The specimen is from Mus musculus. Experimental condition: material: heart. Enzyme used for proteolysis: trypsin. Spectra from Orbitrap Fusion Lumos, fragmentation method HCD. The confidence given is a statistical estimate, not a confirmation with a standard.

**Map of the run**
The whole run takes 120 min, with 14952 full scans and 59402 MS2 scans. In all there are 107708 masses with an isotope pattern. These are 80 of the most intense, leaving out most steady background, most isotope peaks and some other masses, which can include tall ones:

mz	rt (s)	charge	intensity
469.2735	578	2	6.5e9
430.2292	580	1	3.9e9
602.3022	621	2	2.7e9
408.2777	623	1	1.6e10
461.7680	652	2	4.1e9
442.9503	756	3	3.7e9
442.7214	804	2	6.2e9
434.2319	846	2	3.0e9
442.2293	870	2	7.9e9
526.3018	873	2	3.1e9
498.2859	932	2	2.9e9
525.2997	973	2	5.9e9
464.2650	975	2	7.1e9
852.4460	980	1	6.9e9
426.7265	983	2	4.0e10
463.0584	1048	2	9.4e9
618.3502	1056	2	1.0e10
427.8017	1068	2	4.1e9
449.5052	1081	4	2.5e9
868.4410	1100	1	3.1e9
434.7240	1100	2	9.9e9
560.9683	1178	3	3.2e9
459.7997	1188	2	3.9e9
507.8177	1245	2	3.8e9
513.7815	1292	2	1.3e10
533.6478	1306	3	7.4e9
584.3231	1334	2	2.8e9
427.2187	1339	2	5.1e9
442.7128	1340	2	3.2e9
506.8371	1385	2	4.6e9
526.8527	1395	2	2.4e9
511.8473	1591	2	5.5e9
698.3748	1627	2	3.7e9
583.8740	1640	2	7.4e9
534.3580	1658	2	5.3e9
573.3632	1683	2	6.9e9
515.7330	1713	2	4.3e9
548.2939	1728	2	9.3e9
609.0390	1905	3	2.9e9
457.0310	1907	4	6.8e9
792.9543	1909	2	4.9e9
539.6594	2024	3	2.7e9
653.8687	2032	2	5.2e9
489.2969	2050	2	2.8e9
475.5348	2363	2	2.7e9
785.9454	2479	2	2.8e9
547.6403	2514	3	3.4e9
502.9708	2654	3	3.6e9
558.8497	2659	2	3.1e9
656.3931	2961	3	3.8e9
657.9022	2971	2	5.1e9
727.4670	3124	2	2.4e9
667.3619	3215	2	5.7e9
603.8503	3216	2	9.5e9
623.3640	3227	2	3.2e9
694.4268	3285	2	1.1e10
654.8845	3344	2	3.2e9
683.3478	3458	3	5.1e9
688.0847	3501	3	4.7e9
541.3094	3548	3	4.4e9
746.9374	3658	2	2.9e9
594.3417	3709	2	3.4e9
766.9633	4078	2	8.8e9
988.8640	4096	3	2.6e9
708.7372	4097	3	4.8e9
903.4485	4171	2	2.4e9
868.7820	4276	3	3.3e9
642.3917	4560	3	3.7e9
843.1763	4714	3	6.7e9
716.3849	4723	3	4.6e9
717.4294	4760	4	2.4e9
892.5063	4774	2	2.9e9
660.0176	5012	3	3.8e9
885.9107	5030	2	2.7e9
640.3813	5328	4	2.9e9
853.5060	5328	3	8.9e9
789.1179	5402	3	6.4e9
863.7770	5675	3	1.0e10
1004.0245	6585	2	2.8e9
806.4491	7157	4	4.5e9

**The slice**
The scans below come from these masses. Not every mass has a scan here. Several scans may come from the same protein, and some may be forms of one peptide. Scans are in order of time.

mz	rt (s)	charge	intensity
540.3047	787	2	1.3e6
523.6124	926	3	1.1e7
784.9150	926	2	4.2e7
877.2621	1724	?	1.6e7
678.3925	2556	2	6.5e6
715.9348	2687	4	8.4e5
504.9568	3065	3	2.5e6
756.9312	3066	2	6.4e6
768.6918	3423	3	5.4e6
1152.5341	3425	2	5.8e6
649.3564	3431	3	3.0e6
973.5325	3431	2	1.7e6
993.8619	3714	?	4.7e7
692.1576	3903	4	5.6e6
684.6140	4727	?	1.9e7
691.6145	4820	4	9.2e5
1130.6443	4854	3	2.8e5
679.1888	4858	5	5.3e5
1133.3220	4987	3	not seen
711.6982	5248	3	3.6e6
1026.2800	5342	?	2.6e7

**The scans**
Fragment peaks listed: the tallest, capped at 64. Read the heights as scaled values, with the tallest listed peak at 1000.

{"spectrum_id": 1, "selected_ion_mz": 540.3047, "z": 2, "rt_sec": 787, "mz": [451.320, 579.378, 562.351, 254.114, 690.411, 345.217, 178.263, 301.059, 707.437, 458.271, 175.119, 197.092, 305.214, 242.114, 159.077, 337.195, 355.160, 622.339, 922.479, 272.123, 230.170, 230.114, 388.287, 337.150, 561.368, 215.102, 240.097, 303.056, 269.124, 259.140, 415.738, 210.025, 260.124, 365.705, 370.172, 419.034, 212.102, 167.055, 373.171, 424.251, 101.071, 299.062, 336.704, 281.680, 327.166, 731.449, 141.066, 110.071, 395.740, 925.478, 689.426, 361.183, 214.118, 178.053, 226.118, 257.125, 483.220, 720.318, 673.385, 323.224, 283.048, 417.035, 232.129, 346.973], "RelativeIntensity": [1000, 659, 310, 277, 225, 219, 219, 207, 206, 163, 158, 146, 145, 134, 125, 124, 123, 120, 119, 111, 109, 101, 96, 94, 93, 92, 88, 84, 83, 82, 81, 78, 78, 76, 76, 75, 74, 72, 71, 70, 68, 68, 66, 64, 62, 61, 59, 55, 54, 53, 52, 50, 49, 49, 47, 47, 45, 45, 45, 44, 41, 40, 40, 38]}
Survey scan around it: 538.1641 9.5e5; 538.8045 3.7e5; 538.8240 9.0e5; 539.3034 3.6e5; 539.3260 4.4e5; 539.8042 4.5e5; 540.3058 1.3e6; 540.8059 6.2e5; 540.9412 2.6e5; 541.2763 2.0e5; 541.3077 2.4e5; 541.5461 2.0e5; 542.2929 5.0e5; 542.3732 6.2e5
Peak identities:
101.071 → Imm-Q
141.066 → internal-TG-18
159.077 → internal-TG
197.092 → b2-18
212.102 → internal-TQ-18
215.102 → b2
230.114 → internal-TQ
242.114 → internal-TGT-18
254.114 → b3-18
257.125 → internal-QQ
260.124 → internal-TGT
272.123 → b3
305.214 → cleaved tag
355.160 → b4-18
373.171 → b4
395.740 → y4-18(2+)
424.251 → y5-18(2+)
451.320 → y1
483.220 → b5-18
561.368 → y2-18
562.351 → y2-17
579.378 → y2
689.426 → y3-18
690.411 → y3-17
707.437 → y3
Peptide: [+42.0106]-ATGTQQK[+304.2071]
Probability: 99%
Next best: none found

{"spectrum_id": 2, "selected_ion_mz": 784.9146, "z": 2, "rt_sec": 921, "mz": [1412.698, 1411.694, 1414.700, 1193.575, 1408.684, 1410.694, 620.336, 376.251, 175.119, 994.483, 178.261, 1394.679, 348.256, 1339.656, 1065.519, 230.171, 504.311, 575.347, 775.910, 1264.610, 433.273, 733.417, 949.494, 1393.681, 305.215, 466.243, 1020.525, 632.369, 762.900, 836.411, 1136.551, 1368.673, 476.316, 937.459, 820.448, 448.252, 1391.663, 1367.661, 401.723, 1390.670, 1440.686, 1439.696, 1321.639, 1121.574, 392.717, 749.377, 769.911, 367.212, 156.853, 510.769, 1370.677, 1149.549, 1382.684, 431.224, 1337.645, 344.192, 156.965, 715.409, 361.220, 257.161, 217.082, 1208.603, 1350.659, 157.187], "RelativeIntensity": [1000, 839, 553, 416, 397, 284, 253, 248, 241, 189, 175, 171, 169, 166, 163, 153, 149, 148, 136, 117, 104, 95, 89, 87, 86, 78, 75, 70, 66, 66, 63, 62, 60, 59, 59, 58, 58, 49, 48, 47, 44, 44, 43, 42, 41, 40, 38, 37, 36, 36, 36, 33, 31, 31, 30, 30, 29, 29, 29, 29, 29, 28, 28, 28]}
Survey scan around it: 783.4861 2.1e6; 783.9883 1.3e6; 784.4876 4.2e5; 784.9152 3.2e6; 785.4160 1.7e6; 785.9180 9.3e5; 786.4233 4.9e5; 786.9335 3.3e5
Peak identities:
175.119 → y1
257.161 → y2-17
305.215 → cleaved tag
344.192 → y3-17
348.256 → a1
361.220 → y3
376.251 → b1
431.224 → y4-17
433.273 → b2
448.252 → y4
476.316 → a3
504.311 → b3
575.347 → b4
620.336 → y6
632.369 → b5
715.409 → b6-18
733.417 → b6
749.377 → y7
775.910 → precursor-18(2+)
820.448 → b7
836.411 → y8
937.459 → y9
949.494 → b8
994.483 → y10
1020.525 → b9
1065.519 → y11
1121.574 → b10
1136.551 → y12
1193.575 → y13
1208.603 → b11
Peptide: [+304.2071]-AGAAGTSEATSSVR
Probability: 99%
Next best: none found

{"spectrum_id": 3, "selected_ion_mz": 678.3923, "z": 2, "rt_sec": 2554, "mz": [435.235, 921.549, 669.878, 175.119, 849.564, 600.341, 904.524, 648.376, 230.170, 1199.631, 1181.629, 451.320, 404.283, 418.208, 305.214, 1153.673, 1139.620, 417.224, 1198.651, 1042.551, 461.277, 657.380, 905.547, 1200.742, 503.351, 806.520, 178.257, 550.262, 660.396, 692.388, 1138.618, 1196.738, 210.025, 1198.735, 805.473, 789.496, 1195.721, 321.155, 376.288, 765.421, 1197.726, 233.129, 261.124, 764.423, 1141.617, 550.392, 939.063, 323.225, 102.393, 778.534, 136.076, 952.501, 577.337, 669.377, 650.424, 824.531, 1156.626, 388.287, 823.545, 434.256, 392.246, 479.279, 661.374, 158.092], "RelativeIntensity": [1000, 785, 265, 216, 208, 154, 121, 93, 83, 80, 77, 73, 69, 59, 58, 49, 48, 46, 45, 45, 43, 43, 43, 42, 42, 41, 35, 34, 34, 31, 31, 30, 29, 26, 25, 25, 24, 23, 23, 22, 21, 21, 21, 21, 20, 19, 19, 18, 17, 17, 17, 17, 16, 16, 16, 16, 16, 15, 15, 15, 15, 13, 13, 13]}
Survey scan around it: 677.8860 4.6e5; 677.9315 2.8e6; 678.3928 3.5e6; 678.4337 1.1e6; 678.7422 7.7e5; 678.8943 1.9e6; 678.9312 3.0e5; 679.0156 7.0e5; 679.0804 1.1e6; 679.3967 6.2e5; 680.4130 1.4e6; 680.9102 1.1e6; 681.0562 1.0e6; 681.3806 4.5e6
Peak identities:
136.076 → Imm-Y
158.092 → y1-17
175.119 → y1
233.129 → internal-PY-28
261.124 → internal-PY
305.214 → cleaved tag
321.155 → y2-17
376.288 → a1
404.283 → b1
417.224 → y3-18
418.208 → y3-17
435.235 → y3
461.277 → b5(2+)
503.351 → b2
550.262 → y4
650.424 → b3
669.878 → precursor-17(2+)
789.496 → b4-17
806.520 → b4
904.524 → b5-17
921.549 → b5
952.501 → y7
Peptide: [+304.2071]-VVFRDPYR
Probability: 99%
Next best: none found

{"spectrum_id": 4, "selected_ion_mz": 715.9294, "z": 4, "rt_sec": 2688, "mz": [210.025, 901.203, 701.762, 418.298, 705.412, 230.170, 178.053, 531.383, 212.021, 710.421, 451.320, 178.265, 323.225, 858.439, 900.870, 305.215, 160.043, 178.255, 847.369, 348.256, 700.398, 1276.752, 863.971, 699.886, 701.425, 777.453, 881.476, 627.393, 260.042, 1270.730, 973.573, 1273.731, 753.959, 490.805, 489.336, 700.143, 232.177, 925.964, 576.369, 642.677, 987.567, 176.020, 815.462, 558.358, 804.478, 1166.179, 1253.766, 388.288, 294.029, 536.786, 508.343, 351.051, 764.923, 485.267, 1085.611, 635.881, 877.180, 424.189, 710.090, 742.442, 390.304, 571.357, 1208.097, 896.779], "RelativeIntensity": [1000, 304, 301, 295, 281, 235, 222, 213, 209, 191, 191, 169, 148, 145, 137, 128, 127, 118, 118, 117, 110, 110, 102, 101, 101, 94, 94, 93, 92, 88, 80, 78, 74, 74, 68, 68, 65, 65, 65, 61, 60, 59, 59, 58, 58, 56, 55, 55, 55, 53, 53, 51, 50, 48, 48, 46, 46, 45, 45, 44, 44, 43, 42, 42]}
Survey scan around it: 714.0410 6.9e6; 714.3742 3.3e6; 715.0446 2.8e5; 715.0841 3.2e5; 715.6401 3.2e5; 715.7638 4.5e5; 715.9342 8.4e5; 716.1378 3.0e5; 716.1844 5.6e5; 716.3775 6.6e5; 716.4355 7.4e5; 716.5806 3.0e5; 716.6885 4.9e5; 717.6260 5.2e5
Peak identities:
305.215 → cleaved tag
390.304 → a1
418.298 → b1
451.320 → y1
508.343 → y2
531.383 → b2
627.393 → y6(2+)
742.442 → y8(2+)
753.959 → b8(2+)
777.453 → y13(3+)
804.478 → b9(2+)
1253.766 → y6
Peptide: [+304.2071]-IIPSTK[+304.2071]EETPSK[+304.2071]EGK[+304.2071]
Probability: 90%
Next best: none found

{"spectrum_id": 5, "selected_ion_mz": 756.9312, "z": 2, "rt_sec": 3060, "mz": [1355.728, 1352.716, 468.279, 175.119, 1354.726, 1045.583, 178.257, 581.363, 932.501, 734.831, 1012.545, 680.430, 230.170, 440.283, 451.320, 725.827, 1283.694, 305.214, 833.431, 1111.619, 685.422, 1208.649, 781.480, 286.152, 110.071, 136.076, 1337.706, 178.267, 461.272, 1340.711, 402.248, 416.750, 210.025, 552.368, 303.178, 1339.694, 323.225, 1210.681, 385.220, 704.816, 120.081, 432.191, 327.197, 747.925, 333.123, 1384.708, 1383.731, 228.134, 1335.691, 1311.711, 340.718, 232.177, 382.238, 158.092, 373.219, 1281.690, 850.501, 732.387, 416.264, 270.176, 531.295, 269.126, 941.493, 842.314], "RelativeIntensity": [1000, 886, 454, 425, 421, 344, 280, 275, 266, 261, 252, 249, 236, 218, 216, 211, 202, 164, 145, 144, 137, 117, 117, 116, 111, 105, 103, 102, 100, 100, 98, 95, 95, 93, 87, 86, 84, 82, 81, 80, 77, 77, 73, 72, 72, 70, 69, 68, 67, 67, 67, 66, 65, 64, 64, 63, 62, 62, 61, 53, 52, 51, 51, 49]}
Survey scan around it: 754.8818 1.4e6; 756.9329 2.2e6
Peak identities:
136.076 → Imm-Y
158.092 → y1-17
175.119 → y1
286.152 → y2-17
303.178 → y2
305.214 → cleaved tag
333.123 → internal-TC[+57.0215]A
385.220 → y3-17
402.248 → y3
432.191 → internal-VTC[+57.0215]A
440.283 → a1
468.279 → b1
581.363 → b2
680.430 → b3
732.387 → y6
747.925 → precursor-18(2+)
781.480 → b4
833.431 → y7
932.501 → y8
1012.545 → b6
1045.583 → y9
1111.619 → b7
1210.681 → b8
Peptide: [+304.2071]-YIVTC[+57.0215]AVVQR
Probability: 99%
Next best: none found

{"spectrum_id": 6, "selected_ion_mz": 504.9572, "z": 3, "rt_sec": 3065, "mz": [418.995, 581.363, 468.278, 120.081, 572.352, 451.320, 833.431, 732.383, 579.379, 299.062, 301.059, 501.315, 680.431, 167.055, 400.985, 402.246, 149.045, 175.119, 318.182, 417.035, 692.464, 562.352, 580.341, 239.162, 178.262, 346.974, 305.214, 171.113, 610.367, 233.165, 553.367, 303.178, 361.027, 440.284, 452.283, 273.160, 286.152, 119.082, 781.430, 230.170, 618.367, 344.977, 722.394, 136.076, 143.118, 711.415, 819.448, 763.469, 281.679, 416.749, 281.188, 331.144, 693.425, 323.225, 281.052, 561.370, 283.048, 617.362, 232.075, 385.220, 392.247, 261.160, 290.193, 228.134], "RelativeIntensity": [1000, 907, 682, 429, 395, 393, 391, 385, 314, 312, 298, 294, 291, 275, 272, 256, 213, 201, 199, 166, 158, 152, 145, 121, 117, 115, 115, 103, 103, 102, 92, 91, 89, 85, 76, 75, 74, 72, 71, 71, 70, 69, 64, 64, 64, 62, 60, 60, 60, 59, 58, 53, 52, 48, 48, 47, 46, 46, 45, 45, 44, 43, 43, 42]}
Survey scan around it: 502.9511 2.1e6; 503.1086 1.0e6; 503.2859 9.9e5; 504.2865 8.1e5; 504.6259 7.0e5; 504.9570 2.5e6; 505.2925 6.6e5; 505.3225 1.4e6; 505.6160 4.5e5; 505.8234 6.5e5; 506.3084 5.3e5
Same neutral mass as scan 5, at another charge and at about the same time. Recurring here: scan 5's b1, b2, b3, y1, y2, y3, y6 and y7.
Peak identities:
136.076 → Imm-Y
175.119 → y1
286.152 → y2-17
303.178 → y2
305.214 → cleaved tag
331.144 → internal-C[+57.0215]AV
385.220 → y3-17
402.246 → y3
440.284 → a1
468.278 → b1
501.315 → y4
553.367 → a2
572.352 → y5
581.363 → b2
680.431 → b3
732.383 → y6
763.469 → b4-18
833.431 → y7
Peptide: [+304.2071]-YIVTC[+57.0215]AVVQR
Probability: 99%
Next best: none found

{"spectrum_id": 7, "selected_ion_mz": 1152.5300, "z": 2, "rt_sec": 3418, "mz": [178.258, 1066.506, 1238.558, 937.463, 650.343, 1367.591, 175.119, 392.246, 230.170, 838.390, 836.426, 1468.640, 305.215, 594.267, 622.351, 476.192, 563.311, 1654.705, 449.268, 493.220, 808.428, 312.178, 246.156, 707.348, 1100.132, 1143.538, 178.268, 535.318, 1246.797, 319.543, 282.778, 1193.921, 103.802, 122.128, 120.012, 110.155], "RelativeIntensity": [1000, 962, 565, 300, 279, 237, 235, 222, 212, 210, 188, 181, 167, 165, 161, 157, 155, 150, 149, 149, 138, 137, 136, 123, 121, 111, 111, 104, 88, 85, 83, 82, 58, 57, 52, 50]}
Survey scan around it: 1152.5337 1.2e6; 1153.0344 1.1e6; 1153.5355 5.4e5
Peak identities:
175.119 → y1
246.156 → y2
305.215 → cleaved tag
392.246 → b1
449.268 → b2
476.192 → y4-17
493.220 → y4
535.318 → a3
563.311 → b3
594.267 → y5
622.351 → a4
650.343 → b4
707.348 → y6
808.428 → a5
836.426 → b5
838.390 → y7
937.463 → b6
1066.506 → b7
1143.538 → precursor-18(2+)
1238.558 → b9
1367.591 → b10
1468.640 → y13
1654.705 → y14
Peptide: [+304.2071]-SGNSWTEGDEVMLTC[+57.0215]SAR
Probability: 99%
Next best: none found

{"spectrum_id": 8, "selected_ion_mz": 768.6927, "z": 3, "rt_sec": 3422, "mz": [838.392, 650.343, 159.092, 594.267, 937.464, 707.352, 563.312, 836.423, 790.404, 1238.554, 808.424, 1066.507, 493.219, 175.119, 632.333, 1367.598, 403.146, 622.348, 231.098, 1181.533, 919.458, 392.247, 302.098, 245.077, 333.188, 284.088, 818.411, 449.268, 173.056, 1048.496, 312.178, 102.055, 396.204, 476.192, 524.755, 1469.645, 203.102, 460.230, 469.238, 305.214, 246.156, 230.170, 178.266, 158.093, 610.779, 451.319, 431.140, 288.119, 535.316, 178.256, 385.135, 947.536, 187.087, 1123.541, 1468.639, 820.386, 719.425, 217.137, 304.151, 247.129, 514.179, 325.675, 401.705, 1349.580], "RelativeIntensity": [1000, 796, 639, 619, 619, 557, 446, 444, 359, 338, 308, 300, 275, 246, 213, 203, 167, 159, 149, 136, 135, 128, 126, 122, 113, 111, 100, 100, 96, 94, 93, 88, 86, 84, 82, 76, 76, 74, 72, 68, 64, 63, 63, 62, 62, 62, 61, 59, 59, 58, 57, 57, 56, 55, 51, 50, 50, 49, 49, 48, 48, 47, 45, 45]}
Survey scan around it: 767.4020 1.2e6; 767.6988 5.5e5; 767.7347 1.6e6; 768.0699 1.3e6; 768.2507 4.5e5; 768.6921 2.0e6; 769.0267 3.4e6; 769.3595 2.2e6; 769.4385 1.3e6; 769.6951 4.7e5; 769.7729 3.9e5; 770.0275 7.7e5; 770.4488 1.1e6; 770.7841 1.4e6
Same neutral mass as scan 7, in a different charge state and at about the same time. Recurring here: scan 7's b10, y1, y2, y4, y5, y6, y7 and y13.
Peak identities:
102.055 → Imm-E
158.093 → y1-17
159.092 → Imm-W
173.056 → internal-GD
175.119 → y1
203.102 → internal-TE-28
231.098 → internal-TE
245.077 → internal-DE
246.156 → y2
284.088 → internal-EGD-18
288.119 → internal-TEG
302.098 → internal-EGD
305.214 → cleaved tag
333.188 → y3
392.247 → b1
403.146 → internal-TEGD
431.140 → internal-EGDE
449.268 → b2
460.230 → y8-18(2+)
469.238 → y8(2+)
476.192 → y4-17
493.219 → y4
524.755 → y9-18(2+)
535.316 → a3
563.312 → b3
594.267 → y5
610.779 → y11-18(2+)
622.348 → a4
632.333 → b4-18
650.343 → b4
707.352 → y6
808.424 → a5
818.411 → b5-18
820.386 → y7-18
836.423 → b5
838.392 → y7
919.458 → b6-18
937.464 → b6
1048.496 → b7-18
1066.507 → b7
1123.541 → b8
1181.533 → y10
1238.554 → b9
1367.598 → b10
1468.639 → y13
1469.645 → y13 M+1
Peptide: [+304.2071]-SGNSWTEGDEVMLTC[+57.0215]SAR
Probability: 99%
Next best: none found

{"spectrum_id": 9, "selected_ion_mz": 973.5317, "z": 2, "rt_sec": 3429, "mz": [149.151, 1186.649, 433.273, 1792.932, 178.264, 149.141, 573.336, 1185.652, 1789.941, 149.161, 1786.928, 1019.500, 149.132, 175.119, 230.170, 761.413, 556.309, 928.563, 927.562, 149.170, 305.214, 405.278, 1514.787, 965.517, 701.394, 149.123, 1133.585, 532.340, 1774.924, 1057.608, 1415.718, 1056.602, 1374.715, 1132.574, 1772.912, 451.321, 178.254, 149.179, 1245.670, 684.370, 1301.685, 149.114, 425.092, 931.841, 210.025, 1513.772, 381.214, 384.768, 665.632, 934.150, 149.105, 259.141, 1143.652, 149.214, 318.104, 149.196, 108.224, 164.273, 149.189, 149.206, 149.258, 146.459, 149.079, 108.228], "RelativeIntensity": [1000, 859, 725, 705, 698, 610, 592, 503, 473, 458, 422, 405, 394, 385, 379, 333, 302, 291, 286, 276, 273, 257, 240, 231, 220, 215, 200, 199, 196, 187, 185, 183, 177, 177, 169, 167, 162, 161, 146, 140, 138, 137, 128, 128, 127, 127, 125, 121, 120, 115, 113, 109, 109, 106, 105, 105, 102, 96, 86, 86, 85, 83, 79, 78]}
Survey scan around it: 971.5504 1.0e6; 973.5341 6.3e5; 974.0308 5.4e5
Peak identities:
175.119 → y1
259.141 → y2-17
305.214 → cleaved tag
405.278 → a1
433.273 → b1
532.340 → b2
556.309 → y5-17
573.336 → y5
684.370 → y6-17
701.394 → y6
761.413 → b4
927.562 → y8
928.563 → y8 M+1
1019.500 → b6
1056.602 → y9
1057.608 → y9 M+1
1132.574 → b7
1133.585 → b7 M+1
1185.652 → y10
1245.670 → b8
1513.772 → y13
Peptide: [+304.2071]-QVNDEELLQPSLTR
Probability: 99%
Next best: none found

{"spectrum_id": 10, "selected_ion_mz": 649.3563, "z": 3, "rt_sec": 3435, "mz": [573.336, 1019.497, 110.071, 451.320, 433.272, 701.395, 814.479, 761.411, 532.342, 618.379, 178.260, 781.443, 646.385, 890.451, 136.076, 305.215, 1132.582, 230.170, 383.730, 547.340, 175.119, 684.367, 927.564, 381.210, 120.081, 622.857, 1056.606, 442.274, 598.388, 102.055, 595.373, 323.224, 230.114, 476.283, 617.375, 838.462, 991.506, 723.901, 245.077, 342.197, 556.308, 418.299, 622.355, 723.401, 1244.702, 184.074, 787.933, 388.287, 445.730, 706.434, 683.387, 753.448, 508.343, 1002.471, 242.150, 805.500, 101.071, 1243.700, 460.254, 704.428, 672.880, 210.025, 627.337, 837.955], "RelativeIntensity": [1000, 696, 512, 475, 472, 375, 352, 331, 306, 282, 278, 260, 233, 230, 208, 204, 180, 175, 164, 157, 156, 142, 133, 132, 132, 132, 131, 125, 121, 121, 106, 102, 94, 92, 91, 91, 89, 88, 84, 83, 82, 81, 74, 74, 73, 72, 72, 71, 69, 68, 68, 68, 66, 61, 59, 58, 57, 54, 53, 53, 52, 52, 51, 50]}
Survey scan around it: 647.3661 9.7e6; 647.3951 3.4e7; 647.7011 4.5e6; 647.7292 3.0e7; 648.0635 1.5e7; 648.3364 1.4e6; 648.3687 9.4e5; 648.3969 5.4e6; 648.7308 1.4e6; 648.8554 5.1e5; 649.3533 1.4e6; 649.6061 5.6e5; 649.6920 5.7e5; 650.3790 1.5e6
The same neutral mass as scan 9, at another charge and at about the same time. The peaks in common include scan 9's b4, b6, b7, y1, y5, y6, y8 and y9.
Peak identities:
101.071 → Imm-Q
102.055 → Imm-E
175.119 → y1
242.150 → internal-LQ
245.077 → internal-DE
305.215 → cleaved tag
342.197 → y6-18(2+)
433.272 → b1
476.283 → y4
532.342 → b2
556.308 → y5-17
573.336 → y5
646.385 → b3
683.387 → y6-18
684.367 → y6-17
701.395 → y6
761.411 → b4
814.479 → y7
890.451 → b5
927.564 → y8
991.506 → a6
1002.471 → b6-17
1019.497 → b6
1056.606 → y9
1132.582 → b7
Peptide: [+304.2071]-QVNDEELLQPSLTR
Probability: 99%
Next best: none found

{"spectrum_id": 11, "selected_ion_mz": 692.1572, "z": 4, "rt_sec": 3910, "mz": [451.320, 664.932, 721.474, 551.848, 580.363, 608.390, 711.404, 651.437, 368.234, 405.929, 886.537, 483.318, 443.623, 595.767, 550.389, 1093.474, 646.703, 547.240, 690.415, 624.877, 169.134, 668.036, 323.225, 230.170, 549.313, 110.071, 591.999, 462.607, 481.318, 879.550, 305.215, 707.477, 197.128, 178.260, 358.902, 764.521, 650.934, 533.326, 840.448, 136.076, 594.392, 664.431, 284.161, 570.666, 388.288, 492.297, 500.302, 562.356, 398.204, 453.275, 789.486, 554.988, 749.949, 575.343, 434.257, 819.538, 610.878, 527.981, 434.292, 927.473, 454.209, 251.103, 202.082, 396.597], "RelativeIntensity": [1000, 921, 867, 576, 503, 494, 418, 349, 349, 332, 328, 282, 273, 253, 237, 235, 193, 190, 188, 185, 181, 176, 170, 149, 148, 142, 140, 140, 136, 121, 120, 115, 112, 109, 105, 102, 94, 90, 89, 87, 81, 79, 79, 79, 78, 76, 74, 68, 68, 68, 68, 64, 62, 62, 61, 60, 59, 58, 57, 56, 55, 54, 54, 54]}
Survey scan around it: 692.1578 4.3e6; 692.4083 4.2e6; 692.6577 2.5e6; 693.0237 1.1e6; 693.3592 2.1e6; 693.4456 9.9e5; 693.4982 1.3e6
Peak identities:
110.071 → Imm-H
169.134 → internal-PV-28
197.128 → internal-PV
202.082 → internal-SN
284.161 → internal-PVS
305.215 → cleaved tag
368.234 → b4(3+)
398.204 → internal-PVSN
405.929 → b5(3+)
434.292 → y1-17
443.623 → b6(3+)
451.320 → y1
481.318 → b7(3+)
483.318 → b3(2+)
551.848 → b4(2+)
562.356 → y2-18
580.363 → y2
608.390 → b5(2+)
664.932 → b6(2+)
711.404 → y3
721.474 → b7(2+)
819.538 → b9(2+)
840.448 → y4
927.473 → y5
Peptide: [+304.2071]-LK[+304.2071]DHLLIPVSNSEMEK[+304.2071]
Probability: 99%
Next best: none found

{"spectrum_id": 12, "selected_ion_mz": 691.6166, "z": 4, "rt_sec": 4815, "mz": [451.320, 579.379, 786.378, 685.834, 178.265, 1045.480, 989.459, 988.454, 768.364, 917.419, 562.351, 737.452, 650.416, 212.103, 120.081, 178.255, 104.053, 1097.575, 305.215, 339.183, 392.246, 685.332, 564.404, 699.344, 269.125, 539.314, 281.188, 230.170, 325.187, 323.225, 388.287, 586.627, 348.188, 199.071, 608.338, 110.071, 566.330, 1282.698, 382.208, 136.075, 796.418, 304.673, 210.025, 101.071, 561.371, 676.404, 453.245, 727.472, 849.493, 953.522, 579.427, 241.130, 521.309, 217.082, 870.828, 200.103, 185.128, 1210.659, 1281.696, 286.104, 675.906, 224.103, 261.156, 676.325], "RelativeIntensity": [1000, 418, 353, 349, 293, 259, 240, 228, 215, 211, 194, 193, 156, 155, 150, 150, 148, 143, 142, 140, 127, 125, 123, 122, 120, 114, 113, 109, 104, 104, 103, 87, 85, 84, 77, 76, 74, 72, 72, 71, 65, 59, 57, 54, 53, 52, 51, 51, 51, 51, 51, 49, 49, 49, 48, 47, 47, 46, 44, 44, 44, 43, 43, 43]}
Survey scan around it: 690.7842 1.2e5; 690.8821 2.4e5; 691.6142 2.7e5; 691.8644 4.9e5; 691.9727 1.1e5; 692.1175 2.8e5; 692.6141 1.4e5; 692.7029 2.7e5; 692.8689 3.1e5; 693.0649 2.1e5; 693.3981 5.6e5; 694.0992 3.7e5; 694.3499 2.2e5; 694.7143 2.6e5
Peak identities:
101.071 → Imm-Q
104.053 → Imm-M
120.081 → Imm-F
185.128 → internal-IA
199.071 → internal-SE-18
200.103 → internal-AQ
212.103 → internal-PN
217.082 → internal-SE
269.125 → internal-GPN
305.215 → cleaved tag
325.187 → internal-PNL
382.208 → internal-GPNL
392.246 → b1
451.320 → y1
521.309 → b2-18
539.314 → b2
561.371 → y2-18
562.351 → y2-17
579.379 → y2
650.416 → y3
699.344 → b3
737.452 → y4
768.364 → b4-18
786.378 → b4
917.419 → b5
953.522 → y6
988.454 → b6
989.459 → b6 M+1
1045.480 → b7
1097.575 → y8
1210.659 → y9
1281.696 → y10
Peptide: [+304.2071]-SFC[+57.0215]SMAGPNLIAIGSSESAQK[+304.2071]
Probability: 99%
Next best: none found

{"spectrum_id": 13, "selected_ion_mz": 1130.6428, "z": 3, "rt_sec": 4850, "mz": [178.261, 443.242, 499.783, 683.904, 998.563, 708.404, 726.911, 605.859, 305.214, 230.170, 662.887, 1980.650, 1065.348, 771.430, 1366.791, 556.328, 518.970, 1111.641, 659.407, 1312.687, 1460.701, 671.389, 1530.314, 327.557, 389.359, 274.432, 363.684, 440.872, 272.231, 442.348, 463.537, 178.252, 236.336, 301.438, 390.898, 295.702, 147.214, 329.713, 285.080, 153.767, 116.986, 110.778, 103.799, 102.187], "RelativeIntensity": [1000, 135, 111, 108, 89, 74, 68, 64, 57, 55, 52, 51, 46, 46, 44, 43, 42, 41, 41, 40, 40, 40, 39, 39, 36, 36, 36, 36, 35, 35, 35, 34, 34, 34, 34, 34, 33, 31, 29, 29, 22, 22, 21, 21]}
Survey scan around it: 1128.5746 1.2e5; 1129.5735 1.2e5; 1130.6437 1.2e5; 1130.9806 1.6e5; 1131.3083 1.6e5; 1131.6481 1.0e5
Peak identities:
305.214 → cleaved tag
443.242 → b5(2+)
499.783 → b6(2+)
556.328 → b7(2+)
605.859 → b8(2+)
659.407 → internal-PEK[+304.2071]
662.887 → b9(2+)
683.904 → y6(2+)
708.404 → y3
726.911 → b10(2+)
771.430 → b4
998.563 → b6
1111.641 → b7
1366.791 → y6
Peptide: [+304.2071]-IDTHNIIVNQLVFPDPEK[+304.2071]PC[+57.0215]K[+304.2071]
Probability: 90%
Next best: none found

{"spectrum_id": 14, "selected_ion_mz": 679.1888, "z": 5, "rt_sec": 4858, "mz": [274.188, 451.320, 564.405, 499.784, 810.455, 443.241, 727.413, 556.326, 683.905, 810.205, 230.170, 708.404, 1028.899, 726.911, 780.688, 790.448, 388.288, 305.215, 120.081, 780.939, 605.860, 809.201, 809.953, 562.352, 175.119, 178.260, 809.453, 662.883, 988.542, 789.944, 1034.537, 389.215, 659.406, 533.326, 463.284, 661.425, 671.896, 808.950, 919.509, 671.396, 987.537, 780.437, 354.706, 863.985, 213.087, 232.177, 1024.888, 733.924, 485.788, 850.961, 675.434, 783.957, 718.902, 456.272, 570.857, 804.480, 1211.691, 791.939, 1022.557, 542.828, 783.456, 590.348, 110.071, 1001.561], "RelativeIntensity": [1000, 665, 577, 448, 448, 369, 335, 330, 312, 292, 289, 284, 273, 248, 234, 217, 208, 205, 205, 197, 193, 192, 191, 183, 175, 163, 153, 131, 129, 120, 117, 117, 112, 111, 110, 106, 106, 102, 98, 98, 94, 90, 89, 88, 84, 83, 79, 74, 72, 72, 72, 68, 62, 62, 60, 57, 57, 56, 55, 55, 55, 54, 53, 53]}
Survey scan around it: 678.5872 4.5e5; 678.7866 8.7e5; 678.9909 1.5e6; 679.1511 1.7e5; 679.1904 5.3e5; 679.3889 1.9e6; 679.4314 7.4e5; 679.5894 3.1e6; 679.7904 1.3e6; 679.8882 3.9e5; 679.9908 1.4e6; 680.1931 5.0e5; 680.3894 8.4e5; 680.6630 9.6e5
Peak identities:
110.071 → Imm-H
120.081 → Imm-F
305.215 → cleaved tag
354.706 → y3(2+)
443.241 → b5(2+)
451.320 → y1
456.272 → y6(3+)
499.784 → b6(2+)
533.326 → b2
556.326 → b7(2+)
570.857 → y4(2+)
605.860 → b8(2+)
659.406 → internal-PEK[+304.2071]
662.883 → b9(2+)
683.905 → y6(2+)
708.404 → y3
726.911 → b10(2+)
727.413 → y13(3+)
780.939 → y8-18(2+)
783.456 → b11(2+)
783.957 → b11(2+) M+1
789.944 → y8(2+)
790.448 → y8(2+) M+1
Peptide: [+304.2071]-IDTHNIIVNQLVFPDPEK[+304.2071]PC[+57.0215]K[+304.2071] at M+2
Probability: 99%
Next best: none found

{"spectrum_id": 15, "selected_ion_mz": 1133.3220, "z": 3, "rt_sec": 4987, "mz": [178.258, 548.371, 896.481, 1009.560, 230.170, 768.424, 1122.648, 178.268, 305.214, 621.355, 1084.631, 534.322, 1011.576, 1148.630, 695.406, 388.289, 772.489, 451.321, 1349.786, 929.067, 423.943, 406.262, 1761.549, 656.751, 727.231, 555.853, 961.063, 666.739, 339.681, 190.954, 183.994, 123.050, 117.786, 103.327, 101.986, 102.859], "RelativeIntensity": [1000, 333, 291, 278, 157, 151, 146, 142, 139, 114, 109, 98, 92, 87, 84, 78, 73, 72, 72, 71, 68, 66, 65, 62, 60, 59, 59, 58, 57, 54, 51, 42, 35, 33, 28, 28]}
Peak identities:
305.214 → cleaved tag
406.262 → b1
451.321 → y1
534.322 → b2
548.371 → y2
621.355 → b3
695.406 → y3
768.424 → b4
772.489 → internal-PELK[+304.2071]
896.481 → b5
1009.560 → b6
1084.631 → y7-64
1122.648 → b7
1148.630 → y7
1349.786 → b9
Peptide: [+304.2071]-TQSFQLIVQGAPELK[+304.2071]PNEIM[+15.9949]PK[+304.2071] at M+1
Probability: 98%
Next best: none found

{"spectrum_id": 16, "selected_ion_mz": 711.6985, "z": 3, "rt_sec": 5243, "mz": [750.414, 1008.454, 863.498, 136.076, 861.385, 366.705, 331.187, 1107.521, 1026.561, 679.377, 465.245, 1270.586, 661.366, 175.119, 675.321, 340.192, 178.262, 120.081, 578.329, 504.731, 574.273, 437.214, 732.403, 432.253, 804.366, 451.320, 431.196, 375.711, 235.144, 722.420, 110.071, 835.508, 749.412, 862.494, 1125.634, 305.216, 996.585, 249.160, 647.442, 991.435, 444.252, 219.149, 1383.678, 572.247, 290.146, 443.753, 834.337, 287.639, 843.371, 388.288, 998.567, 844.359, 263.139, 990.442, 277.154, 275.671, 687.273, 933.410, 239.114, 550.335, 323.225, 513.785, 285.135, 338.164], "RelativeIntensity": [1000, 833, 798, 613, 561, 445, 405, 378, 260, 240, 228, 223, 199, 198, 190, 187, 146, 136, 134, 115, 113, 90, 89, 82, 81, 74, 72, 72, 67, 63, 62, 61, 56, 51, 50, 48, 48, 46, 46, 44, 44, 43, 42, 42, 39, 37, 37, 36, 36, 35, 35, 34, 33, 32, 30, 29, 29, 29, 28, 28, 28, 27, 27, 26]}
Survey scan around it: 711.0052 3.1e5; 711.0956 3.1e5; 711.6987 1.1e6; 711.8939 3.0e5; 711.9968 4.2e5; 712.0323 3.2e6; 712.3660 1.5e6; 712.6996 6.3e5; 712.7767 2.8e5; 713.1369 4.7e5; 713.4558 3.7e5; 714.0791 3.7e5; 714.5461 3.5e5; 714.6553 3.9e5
Peak identities:
110.071 → Imm-H
120.081 → Imm-F
136.076 → Imm-Y
175.119 → y1
235.144 → internal-YV-28
239.114 → internal-TH
249.160 → internal-LY-28
263.139 → internal-YV
277.154 → internal-LY
285.135 → internal-HF
287.639 → y4(2+)
290.146 → y2
305.216 → cleaved tag
338.164 → y5(2+)
431.196 → y7(2+)
437.214 → y3
465.245 → b1
504.731 → y8(2+)
550.335 → a2
574.273 → y4
578.329 → b2
661.366 → b3-18
675.321 → y5
679.377 → b3
722.420 → a4
732.403 → b4-18
750.414 → b4
804.366 → y6
835.508 → a5
843.371 → y7-18
844.359 → y7-17
861.385 → y7
863.498 → b5
990.442 → y8-18
991.435 → y8-17
998.567 → a6
1008.454 → y8
1026.561 → b6
1107.521 → y9
1125.634 → b7
1270.586 → y10
1383.678 → y11
Peptide: [+304.2071]-C[+57.0215]ITALYVFGETHFDR
Probability: 99%
Next best: none found

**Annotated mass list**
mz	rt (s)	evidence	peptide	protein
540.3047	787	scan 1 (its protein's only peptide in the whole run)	[+42.0106]-ATGTQQK[+304.2071]	Slc25a33 (rests on one peptide)
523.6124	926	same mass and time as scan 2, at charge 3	[+304.2071]-AGAAGTSEATSSVR	Bcam
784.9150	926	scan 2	[+304.2071]-AGAAGTSEATSSVR	Bcam
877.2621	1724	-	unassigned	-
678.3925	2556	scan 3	[+304.2071]-VVFRDPYR	Rpl8
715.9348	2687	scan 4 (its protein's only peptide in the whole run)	[+304.2071]-IIPSTK[+304.2071]EETPSK[+304.2071]EGK[+304.2071]	Mpp7 (rests on one peptide)
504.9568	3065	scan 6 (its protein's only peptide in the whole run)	[+304.2071]-YIVTC[+57.0215]AVVQR	Dynlt3 (rests on one peptide)
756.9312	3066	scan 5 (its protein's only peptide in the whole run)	[+304.2071]-YIVTC[+57.0215]AVVQR	Dynlt3 (rests on one peptide)
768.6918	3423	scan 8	[+304.2071]-SGNSWTEGDEVMLTC[+57.0215]SAR	Bcam
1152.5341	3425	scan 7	[+304.2071]-SGNSWTEGDEVMLTC[+57.0215]SAR	Bcam
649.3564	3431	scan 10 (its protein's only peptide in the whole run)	[+304.2071]-QVNDEELLQPSLTR	Stx17 (rests on one peptide)
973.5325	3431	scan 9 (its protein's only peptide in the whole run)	[+304.2071]-QVNDEELLQPSLTR	Stx17 (rests on one peptide)
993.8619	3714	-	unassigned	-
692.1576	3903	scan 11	[+304.2071]-LK[+304.2071]DHLLIPVSNSEMEK[+304.2071]	Ddah1
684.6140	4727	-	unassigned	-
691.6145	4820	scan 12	[+304.2071]-SFC[+57.0215]SMAGPNLIAIGSSESAQK[+304.2071]	Ddah1
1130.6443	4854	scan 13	[+304.2071]-IDTHNIIVNQLVFPDPEK[+304.2071]PC[+57.0215]K[+304.2071]	Get3
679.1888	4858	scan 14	[+304.2071]-IDTHNIIVNQLVFPDPEK[+304.2071]PC[+57.0215]K[+304.2071] at M+2	Get3
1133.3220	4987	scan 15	[+304.2071]-TQSFQLIVQGAPELK[+304.2071]PNEIM[+15.9949]PK[+304.2071] at M+1	Bcam
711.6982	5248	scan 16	[+304.2071]-C[+57.0215]ITALYVFGETHFDR	Hhatl
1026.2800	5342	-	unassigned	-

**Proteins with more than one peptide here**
- Scans 2, 7, 8 and 15: 3 peptides of Basal cell adhesion molecule (Bcam, Q9R069). These scans cover residues 122-135 and 431-470 of its 622 residues.
- Scans 11 and 12: 2 peptides of N(G),N(G)-dimethylarginine dimethylaminohydrolase 1 (Ddah1, Q9CWS0). These scans cover residues 176-196 and 252-267 of its 285 residues.